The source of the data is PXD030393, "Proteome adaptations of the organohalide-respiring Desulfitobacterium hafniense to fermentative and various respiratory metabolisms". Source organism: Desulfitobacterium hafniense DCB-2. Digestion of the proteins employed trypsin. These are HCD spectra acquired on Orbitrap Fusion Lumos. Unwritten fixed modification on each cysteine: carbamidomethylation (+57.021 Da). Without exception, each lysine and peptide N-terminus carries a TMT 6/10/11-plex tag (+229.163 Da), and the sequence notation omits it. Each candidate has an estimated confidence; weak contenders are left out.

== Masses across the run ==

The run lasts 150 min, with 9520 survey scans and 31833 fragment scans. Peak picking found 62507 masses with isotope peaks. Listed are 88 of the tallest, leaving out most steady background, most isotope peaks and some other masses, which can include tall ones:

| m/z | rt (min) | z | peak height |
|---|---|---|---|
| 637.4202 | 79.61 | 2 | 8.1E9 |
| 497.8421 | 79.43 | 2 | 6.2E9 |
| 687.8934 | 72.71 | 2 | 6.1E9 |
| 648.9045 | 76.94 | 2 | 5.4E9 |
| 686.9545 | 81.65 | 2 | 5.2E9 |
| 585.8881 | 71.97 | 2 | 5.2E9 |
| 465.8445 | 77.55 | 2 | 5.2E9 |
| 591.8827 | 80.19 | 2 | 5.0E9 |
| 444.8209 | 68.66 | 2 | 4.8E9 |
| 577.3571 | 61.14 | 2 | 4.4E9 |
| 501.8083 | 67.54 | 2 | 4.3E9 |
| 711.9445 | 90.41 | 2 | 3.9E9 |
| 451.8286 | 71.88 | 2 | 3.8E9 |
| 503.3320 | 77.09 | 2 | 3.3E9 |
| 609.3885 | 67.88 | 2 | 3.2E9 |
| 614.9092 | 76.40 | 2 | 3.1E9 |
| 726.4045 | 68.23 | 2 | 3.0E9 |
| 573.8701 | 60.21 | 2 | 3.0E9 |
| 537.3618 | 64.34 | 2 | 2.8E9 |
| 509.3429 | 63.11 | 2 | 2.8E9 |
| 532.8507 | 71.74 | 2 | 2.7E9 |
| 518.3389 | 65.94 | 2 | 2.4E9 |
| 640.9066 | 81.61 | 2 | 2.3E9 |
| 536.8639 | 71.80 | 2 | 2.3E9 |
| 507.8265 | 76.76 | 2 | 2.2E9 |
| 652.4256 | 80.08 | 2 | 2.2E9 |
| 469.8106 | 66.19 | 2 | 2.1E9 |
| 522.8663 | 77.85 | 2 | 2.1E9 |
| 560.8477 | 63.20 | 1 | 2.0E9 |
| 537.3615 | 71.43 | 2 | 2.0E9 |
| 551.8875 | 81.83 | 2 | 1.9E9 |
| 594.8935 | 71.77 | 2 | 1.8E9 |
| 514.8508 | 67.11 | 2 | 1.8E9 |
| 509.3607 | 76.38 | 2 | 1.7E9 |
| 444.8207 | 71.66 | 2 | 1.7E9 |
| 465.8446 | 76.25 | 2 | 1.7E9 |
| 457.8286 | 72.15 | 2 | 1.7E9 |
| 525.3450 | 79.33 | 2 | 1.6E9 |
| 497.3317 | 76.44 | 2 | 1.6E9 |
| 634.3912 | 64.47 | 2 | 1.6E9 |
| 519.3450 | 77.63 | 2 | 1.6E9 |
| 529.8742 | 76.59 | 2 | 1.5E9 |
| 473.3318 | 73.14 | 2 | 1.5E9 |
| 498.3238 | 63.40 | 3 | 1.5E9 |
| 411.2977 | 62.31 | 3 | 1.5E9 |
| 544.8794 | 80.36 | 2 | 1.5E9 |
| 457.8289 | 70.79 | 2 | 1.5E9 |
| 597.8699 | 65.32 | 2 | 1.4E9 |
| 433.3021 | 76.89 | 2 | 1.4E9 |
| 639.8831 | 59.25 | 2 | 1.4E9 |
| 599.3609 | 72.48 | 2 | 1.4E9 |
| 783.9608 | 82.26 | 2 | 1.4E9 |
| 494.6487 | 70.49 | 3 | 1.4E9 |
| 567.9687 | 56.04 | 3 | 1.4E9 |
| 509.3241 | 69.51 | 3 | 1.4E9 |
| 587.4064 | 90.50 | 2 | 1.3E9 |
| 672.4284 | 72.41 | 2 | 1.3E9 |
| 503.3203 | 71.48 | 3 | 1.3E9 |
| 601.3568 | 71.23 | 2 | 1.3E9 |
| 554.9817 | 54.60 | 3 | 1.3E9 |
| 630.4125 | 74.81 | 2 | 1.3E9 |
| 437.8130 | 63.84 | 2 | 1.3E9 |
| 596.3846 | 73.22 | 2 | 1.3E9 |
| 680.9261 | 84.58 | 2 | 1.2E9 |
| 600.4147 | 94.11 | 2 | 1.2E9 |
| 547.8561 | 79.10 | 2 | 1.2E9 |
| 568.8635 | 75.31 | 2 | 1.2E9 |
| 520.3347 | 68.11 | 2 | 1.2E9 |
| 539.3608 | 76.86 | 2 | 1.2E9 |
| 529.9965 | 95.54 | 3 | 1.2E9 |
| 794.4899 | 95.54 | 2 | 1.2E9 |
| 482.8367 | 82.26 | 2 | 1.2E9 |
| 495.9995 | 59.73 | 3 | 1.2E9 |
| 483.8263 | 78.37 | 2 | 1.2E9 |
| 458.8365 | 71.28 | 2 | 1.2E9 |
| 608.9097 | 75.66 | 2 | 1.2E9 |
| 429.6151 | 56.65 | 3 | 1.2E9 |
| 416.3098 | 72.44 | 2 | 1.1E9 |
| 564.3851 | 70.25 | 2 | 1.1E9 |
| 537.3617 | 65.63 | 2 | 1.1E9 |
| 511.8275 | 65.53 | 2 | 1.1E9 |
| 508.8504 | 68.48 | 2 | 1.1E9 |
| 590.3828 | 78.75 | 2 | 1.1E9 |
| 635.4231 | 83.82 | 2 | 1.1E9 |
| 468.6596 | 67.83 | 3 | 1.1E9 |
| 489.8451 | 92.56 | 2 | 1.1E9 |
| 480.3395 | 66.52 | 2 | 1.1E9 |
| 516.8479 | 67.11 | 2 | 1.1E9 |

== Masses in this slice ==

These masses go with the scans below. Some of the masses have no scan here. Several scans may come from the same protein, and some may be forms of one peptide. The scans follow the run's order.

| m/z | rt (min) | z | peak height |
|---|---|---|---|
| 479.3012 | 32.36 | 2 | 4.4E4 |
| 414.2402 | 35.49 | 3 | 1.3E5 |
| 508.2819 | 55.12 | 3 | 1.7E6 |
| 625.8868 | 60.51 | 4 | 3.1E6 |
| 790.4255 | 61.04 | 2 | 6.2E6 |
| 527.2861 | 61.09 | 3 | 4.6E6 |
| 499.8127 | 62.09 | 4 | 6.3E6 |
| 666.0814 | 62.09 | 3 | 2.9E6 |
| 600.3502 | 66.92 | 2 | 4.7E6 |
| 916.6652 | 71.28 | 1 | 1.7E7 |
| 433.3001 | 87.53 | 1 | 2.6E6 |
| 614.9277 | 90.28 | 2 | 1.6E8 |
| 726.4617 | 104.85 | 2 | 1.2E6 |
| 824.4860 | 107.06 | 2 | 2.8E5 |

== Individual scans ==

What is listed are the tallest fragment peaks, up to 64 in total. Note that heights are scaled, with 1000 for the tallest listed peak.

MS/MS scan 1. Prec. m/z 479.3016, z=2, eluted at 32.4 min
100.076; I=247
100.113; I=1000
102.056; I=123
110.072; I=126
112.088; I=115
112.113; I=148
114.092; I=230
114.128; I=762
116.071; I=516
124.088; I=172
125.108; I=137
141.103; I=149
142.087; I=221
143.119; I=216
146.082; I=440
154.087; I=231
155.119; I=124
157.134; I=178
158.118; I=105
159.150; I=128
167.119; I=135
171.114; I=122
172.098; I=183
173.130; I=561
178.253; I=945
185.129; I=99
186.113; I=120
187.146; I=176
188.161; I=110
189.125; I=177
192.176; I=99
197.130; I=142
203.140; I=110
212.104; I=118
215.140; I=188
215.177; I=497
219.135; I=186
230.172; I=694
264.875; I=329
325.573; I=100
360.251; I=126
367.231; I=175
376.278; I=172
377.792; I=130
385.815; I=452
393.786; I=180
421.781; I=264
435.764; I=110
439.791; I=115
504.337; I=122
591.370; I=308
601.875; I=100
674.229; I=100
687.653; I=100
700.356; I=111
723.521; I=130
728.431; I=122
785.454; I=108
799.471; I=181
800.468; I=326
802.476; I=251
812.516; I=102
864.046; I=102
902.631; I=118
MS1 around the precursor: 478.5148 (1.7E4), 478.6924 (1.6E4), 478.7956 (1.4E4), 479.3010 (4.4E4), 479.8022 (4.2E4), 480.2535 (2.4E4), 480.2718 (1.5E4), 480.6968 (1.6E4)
Candidate peptides: unidentified

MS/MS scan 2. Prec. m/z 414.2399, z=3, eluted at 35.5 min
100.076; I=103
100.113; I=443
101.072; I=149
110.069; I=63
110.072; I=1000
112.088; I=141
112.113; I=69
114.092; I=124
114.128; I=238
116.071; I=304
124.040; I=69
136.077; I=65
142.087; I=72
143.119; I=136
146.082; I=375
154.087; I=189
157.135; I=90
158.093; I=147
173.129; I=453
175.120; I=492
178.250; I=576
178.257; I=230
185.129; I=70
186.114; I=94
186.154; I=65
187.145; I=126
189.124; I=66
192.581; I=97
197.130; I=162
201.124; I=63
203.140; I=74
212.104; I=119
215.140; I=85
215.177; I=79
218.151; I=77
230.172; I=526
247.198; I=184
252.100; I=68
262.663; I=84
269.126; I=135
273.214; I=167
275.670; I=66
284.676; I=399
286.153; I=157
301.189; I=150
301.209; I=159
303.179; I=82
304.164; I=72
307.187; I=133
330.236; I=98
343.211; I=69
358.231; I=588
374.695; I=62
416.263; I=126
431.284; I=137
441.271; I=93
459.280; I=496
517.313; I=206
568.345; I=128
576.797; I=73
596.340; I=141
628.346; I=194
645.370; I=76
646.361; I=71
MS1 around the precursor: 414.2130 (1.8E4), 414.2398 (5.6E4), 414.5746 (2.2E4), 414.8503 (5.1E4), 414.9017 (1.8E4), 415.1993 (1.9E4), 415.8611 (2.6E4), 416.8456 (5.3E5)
Candidate peptides:
* QTHQTIQR, probability 99%
Assigned peaks: [(101.072, "imm. Q"), (110.072, "imm. H"), (112.088, "imm. R-NH3"), (158.093, "y1-NH3"), (175.120, "y1"), (230.172, "whole tag"), (286.153, "y2-NH3"), (303.179, "y2"), (330.236, "a1"), (358.231, "b1"), (416.263, "y3"), (431.284, "a2"), (441.271, "b2-H2O"), (459.280, "b2"), (517.313, "y4"), (568.345, "a3"), (596.340, "b3"), (628.346, "y5-NH3"), (645.370, "y5")]

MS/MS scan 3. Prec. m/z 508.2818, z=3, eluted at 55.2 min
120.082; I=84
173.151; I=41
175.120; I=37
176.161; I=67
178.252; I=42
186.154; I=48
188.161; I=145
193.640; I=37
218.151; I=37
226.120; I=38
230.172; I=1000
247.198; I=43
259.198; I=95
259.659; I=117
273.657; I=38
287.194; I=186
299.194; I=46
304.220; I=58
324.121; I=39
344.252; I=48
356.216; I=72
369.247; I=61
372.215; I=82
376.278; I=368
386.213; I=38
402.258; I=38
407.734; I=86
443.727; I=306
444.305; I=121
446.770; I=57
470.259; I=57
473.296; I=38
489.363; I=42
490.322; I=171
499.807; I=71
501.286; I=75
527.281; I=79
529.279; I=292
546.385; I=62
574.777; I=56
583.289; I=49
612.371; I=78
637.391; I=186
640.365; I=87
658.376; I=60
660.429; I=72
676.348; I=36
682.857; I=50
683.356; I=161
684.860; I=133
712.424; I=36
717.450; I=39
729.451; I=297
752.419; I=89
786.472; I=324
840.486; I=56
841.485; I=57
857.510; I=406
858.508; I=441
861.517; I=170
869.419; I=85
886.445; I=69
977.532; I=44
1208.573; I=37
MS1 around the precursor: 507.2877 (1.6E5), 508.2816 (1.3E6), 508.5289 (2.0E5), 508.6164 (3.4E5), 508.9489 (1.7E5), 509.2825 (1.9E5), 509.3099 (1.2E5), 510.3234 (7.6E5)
Candidate peptides:
* RCPQDFNK, probability 99%
Assigned peaks: [(120.082, "imm. F"), (193.640, "b1²⁺"), (230.172, "whole tag"), (273.657, "b2²⁺"), (376.278, "y1"), (386.213, "b4²⁺"), (443.727, "b5²⁺"), (473.296, "y2-NH3"), (490.322, "y2"), (529.279, "b2-NH3"), (637.391, "y3"), (752.419, "y4"), (869.419, "b5-NH3"), (886.445, "b5"), (977.532, "y6")]

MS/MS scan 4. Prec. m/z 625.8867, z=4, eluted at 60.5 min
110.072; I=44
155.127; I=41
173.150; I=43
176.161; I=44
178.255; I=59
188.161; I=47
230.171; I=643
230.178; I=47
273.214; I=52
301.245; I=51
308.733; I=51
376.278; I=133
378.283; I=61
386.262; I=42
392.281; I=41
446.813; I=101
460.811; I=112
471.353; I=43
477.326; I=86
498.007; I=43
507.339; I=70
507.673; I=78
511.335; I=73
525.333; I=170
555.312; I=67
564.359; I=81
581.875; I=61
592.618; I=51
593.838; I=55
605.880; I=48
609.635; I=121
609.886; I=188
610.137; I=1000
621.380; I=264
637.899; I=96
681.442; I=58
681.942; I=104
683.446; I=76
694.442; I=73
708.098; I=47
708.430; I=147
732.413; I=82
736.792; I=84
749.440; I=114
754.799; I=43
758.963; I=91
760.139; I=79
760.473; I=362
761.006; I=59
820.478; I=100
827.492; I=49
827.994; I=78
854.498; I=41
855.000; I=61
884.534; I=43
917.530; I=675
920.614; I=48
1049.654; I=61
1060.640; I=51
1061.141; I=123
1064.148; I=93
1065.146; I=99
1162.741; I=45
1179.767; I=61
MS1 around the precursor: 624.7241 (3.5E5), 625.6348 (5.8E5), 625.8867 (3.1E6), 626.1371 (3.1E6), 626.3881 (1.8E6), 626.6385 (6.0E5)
Candidate peptides:
* M[Oxidation]KLHELKPAQGSTK, probability 99%
Assigned peaks: [(110.072, "imm. H"), (230.171, "whole tag"), (376.278, "y1"), (477.326, "y2"), (564.359, "y3"), (609.886, "precursor-CH4SO⁴⁺"), (621.380, "y4"), (637.899, "y8²⁺"), (694.442, "y9²⁺"), (732.413, "y5-NH3"), (749.440, "y5"), (758.963, "y10²⁺"), (820.478, "y6"), (827.492, "y11²⁺"), (827.994, "y11²⁺ M+1"), (917.530, "y7"), (920.614, "b4-CH4SO"), (1049.654, "b5-CH4SO"), (1162.741, "b6-CH4SO")]

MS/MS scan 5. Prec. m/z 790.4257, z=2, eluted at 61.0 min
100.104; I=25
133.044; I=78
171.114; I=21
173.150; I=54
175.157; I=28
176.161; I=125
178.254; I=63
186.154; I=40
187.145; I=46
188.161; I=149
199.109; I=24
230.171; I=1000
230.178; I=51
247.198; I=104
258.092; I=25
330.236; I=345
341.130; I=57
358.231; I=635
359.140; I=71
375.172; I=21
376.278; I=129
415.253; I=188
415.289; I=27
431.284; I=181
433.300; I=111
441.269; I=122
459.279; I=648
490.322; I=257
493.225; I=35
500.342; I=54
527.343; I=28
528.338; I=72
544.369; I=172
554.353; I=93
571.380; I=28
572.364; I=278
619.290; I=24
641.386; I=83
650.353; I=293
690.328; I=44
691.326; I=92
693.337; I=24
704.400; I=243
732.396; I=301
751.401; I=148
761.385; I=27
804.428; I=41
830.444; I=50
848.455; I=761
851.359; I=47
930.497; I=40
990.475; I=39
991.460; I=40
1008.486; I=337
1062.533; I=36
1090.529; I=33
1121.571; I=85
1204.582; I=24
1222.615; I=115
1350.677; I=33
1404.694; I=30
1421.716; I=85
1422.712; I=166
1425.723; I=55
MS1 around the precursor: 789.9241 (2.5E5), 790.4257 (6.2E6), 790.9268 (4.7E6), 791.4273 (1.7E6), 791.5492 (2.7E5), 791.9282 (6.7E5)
Candidate peptides:
* QTICPTCGGK, probability 99%
Assigned peaks: [(133.044, "imm. C(cam)"), (171.114, "int(PT-CO)"), (199.109, "int(PT)"), (230.171, "whole tag"), (258.092, "int(CP)"), (330.236, "a1"), (341.130, "int(CPT-H2O)"), (358.231, "b1"), (359.140, "int(CPT)"), (375.172, "int(TIC)"), (376.278, "y1"), (415.289, "y2-H2O"), (431.284, "a2"), (433.300, "y2"), (441.269, "b2-H2O"), (459.279, "b2"), (490.322, "y3"), (544.369, "a3"), (554.353, "b3-H2O"), (572.364, "b3"), (650.353, "y4"), (704.400, "a4"), (732.396, "b4"), (751.401, "y5"), (830.444, "y6-H2O"), (848.455, "y6"), (930.497, "b6"), (990.475, "y7-H2O"), (991.460, "y7-NH3"), (1008.486, "y7"), (1062.533, "a7"), (1090.529, "b7"), (1121.571, "y8"), (1204.582, "b9"), (1222.615, "y9")]

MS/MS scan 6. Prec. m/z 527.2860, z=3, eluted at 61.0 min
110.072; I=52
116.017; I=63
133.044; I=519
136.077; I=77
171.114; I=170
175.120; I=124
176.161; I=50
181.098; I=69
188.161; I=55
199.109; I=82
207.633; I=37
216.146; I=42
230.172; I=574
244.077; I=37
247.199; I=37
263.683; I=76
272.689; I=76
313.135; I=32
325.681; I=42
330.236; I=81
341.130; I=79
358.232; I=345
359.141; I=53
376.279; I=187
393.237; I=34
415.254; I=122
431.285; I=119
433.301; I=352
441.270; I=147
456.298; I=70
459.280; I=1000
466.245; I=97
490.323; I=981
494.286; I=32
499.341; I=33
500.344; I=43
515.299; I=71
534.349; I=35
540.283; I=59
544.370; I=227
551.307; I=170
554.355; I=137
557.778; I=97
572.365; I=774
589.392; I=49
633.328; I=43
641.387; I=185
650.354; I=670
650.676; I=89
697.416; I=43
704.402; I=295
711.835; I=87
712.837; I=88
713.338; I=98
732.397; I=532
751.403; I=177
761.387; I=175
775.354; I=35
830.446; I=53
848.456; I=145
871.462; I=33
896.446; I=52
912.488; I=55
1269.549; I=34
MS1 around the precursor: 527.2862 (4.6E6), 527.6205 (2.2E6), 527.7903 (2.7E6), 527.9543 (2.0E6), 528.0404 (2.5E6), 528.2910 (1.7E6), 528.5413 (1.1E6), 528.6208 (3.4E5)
The same neutral mass as scan 5, at another charge and at about the same time. Shared peaks include scan 5's b3, b4, y1, y2, y3, y4, y5 and y6.
Candidate peptides:
* QTICPTCGGK, probability 99%
Assigned peaks: [(133.044, "imm. C(cam)"), (171.114, "int(PT-CO)"), (181.098, "int(PT-H2O)"), (199.109, "int(PT)"), (230.172, "whole tag"), (325.681, "y4²⁺"), (330.236, "a1"), (341.130, "int(CPT-H2O)"), (358.232, "b1"), (359.141, "int(CPT)"), (376.279, "y1"), (431.285, "a2"), (433.301, "y2"), (441.270, "b2-H2O"), (459.280, "b2"), (490.323, "y3"), (544.370, "a3"), (554.355, "b3-H2O"), (572.365, "b3"), (633.328, "y4-NH3"), (650.354, "y4"), (704.402, "a4"), (732.397, "b4"), (751.403, "y5"), (830.446, "y6-H2O"), (848.456, "y6"), (912.488, "b6-H2O")]

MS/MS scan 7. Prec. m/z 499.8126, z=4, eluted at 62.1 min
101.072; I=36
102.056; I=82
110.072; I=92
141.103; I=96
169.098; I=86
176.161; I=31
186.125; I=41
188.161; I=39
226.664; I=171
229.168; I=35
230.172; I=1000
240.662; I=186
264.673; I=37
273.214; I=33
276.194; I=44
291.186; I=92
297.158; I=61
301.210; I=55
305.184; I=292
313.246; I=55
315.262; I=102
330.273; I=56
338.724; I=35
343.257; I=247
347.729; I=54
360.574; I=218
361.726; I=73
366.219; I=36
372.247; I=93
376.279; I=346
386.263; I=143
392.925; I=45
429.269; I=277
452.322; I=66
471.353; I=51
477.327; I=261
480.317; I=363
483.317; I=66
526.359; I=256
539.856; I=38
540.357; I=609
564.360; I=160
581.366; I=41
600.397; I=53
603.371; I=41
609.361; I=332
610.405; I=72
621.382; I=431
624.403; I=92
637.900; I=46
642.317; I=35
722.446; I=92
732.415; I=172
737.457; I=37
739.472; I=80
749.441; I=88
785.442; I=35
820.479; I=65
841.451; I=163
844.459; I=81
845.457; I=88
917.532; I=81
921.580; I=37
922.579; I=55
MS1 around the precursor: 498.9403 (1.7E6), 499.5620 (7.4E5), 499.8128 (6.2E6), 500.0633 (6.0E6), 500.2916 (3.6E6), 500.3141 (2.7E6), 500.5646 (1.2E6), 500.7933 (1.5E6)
Relative to scan 4, this peptide measures about 504.30 Da lighter. Recurring here: that scan's y1, y2, y3, y4, y5, y6, y7 and y8²⁺.
Candidate peptides:
* LHELKPAQGSTK, probability 99%
Assigned peaks: [(101.072, "imm. Q"), (102.056, "imm. E"), (110.072, "imm. H"), (141.103, "int(PA-CO)"), (169.098, "int(PA)"), (230.172, "whole tag"), (240.662, "b2²⁺"), (297.158, "int(PAQ)"), (305.184, "b3²⁺"), (315.262, "a1"), (343.257, "b1"), (360.574, "b5³⁺"), (361.726, "b4²⁺"), (366.219, "y5-H2O²⁺"), (376.279, "y1"), (392.925, "b6³⁺"), (452.322, "a2"), (471.353, "int(LK)"), (477.327, "y2"), (480.317, "b2"), (526.359, "int(KPA)"), (540.357, "b5²⁺"), (564.360, "y3"), (581.366, "a3"), (600.397, "int(ELK)"), (603.371, "y4-H2O"), (609.361, "b3"), (621.382, "y4"), (624.403, "b7²⁺"), (637.900, "y8²⁺"), (722.446, "b4"), (732.415, "y5-NH3"), (737.457, "int(HELK)"), (749.441, "y5"), (820.479, "y6"), (917.532, "y7")]

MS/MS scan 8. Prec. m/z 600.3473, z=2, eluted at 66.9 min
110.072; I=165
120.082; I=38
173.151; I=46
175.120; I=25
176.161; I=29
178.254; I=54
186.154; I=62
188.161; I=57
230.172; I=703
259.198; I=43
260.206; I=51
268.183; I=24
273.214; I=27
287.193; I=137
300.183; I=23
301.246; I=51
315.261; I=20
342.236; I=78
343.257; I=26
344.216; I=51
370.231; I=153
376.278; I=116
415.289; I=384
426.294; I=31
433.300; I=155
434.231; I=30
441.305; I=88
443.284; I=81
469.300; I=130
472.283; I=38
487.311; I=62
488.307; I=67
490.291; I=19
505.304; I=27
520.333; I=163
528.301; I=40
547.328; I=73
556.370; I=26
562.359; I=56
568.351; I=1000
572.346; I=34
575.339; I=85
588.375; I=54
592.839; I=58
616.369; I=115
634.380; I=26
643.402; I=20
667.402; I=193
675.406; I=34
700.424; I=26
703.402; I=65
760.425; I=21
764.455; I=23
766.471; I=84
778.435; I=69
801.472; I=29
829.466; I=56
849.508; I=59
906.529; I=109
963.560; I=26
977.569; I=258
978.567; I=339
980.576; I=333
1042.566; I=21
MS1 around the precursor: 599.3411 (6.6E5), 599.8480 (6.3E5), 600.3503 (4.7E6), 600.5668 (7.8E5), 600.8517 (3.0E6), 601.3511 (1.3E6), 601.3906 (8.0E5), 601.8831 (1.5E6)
Candidate peptides:
* GM[Oxidation]VFSGK, probability 80%
Assigned peaks: [(120.082, "imm. F"), (230.172, "whole tag"), (259.198, "a1"), (287.193, "b1"), (370.231, "b2-CH4SO"), (376.278, "y1"), (415.289, "y2-H2O"), (433.300, "y2"), (434.231, "b2"), (469.300, "b3-CH4SO"), (505.304, "a3"), (520.333, "y3"), (568.351, "precursor-CH4SO²⁺"), (616.369, "b4-CH4SO"), (667.402, "y4"), (703.402, "b5-CH4SO"), (760.425, "b6-CH4SO"), (766.471, "y5"), (849.508, "y6-CH4SO")]

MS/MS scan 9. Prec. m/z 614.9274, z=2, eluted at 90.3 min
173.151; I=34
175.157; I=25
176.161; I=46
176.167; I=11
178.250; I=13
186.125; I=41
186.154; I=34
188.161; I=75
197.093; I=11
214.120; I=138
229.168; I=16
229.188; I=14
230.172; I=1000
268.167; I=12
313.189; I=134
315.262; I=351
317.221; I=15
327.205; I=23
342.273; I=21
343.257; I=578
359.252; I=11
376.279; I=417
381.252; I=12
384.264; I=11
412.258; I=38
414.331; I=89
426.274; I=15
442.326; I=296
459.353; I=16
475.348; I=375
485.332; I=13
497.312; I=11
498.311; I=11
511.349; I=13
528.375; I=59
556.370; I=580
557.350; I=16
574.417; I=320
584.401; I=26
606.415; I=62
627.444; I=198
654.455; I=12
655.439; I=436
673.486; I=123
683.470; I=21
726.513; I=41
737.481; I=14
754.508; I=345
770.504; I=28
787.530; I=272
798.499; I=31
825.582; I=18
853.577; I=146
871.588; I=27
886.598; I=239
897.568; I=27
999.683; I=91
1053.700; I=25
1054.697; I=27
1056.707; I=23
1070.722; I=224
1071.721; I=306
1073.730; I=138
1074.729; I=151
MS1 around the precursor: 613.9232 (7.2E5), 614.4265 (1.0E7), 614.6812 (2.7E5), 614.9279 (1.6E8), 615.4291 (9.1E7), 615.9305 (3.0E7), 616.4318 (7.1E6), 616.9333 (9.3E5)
Candidate peptides:
* LVNVVVK, probability 99%
Assigned peaks: [(186.125, "int(VN-CO)"), (214.120, "int(VN)"), (230.172, "whole tag"), (313.189, "int(VNV)"), (315.262, "a1"), (343.257, "b1"), (359.252, "y1-NH3"), (376.279, "y1"), (412.258, "int(VNVV)"), (414.331, "a2"), (442.326, "b2"), (475.348, "y2"), (528.375, "a3"), (556.370, "b3"), (574.417, "y3"), (606.415, "precursor-NH3²⁺"), (627.444, "a4"), (655.439, "b4"), (673.486, "y4"), (726.513, "a5"), (737.481, "b5-NH3"), (754.508, "b5"), (770.504, "y5-NH3"), (787.530, "y5"), (825.582, "a6"), (853.577, "b6"), (886.598, "y6")]

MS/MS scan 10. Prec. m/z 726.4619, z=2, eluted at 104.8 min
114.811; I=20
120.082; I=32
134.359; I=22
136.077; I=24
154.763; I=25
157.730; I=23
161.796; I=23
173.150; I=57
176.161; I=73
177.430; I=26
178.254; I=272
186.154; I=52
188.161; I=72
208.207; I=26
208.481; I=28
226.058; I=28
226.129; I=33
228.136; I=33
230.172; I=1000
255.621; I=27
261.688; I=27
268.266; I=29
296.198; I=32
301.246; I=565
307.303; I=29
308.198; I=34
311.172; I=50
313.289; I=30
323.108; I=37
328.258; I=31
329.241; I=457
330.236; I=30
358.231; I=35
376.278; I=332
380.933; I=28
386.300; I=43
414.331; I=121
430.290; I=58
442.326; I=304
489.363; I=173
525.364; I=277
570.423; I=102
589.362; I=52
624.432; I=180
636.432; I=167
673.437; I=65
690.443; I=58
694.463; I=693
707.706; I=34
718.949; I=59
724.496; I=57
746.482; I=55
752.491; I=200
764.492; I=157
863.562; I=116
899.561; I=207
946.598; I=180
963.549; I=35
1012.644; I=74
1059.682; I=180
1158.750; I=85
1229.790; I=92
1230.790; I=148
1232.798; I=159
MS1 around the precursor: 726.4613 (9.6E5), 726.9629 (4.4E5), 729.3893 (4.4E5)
Candidate peptides:
* VLM[Oxidation]VQFLK, probability 99%
Assigned peaks: [(120.082, "imm. F"), (230.172, "whole tag"), (301.246, "a1"), (329.241, "b1"), (376.278, "y1"), (414.331, "a2"), (442.326, "b2"), (489.363, "y2"), (525.364, "b3-CH4SO"), (589.362, "b3"), (624.432, "b4-CH4SO"), (636.432, "y3"), (694.463, "precursor-CH4SO²⁺"), (746.482, "y4-H2O"), (752.491, "b5-CH4SO"), (764.492, "y4"), (863.562, "y5"), (899.561, "b6-CH4SO"), (946.598, "y6-CH4SO"), (1012.644, "b7-CH4SO"), (1059.682, "y7-CH4SO")]

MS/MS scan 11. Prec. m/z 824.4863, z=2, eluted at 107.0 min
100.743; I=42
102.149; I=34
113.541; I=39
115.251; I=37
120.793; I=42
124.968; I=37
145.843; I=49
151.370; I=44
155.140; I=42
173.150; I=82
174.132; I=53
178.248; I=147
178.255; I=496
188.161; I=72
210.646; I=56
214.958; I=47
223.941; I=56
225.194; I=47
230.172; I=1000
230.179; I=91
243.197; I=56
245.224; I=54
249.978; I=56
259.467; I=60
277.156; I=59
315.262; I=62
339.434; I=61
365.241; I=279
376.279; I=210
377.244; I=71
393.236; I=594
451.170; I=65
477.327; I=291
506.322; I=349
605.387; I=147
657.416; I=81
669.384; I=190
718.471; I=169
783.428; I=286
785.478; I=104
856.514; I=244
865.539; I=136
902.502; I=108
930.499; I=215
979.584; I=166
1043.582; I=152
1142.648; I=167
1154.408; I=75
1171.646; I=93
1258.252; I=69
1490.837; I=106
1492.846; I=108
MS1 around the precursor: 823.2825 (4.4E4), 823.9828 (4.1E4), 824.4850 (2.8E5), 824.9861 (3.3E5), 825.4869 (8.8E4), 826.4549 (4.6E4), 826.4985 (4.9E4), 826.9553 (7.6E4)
Candidate peptides:
* YIYNFLQTK, probability 99%
Assigned peaks: [(230.172, "whole tag"), (277.156, "int(IY)"), (365.241, "a1"), (376.279, "y1"), (393.236, "b1"), (477.327, "y2"), (506.322, "b2"), (605.387, "y3"), (669.384, "b3"), (718.471, "y4"), (783.428, "b4"), (865.539, "y5"), (902.502, "a5"), (930.499, "b5"), (979.584, "y6"), (1043.582, "b6"), (1142.648, "y7"), (1171.646, "b7")]

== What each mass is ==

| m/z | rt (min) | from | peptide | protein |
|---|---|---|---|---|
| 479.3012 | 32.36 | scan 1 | unknown | - |
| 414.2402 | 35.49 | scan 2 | QTHQTIQR | leuS |
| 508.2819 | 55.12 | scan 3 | RCPQDFNK | AAA ATPase (B8FRF3) |
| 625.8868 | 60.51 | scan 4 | M[Oxidation]KLHELKPAQGSTK | rplO |
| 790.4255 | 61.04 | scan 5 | QTICPTCGGK | leuS |
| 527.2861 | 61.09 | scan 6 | QTICPTCGGK | leuS |
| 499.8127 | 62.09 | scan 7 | LHELKPAQGSTK | rplO |
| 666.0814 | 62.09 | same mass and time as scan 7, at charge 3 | LHELKPAQGSTK | rplO |
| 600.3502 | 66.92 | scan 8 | GM[Oxidation]VFSGK (uncertain) | AAA ATPase (B8FRF3), if the peptide is right |
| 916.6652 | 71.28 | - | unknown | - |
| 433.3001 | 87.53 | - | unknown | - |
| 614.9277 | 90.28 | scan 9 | LVNVVVK | leuS |
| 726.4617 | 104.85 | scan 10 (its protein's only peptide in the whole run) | VLM[Oxidation]VQFLK | ATP:corrinoid adenosyltransferase BtuR/CobO/CobP (B8G245) (rests on one peptide) |
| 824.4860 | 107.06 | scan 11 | YIYNFLQTK | AAA ATPase (B8FRF3) |

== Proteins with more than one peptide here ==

- Scans 2, 5, 6 and 9: 3 peptides of Leucine--tRNA ligase (leuS, B8FUR3). These scans cover residues 481-490, 671-678 and 821-827 of its 827 residues.
- Scans 3 and 11: 2 peptides of AAA ATPase (Dhaf_2031, B8FRF3). These scans cover residues 59-66 and 807-815 of its 1150 residues. Scan 8 may belong here too.
- Scans 4 and 7: 2 peptides of Large ribosomal subunit protein uL15 (rplO, B8G1Y5). These scans cover residues 1-14 of its 147 residues.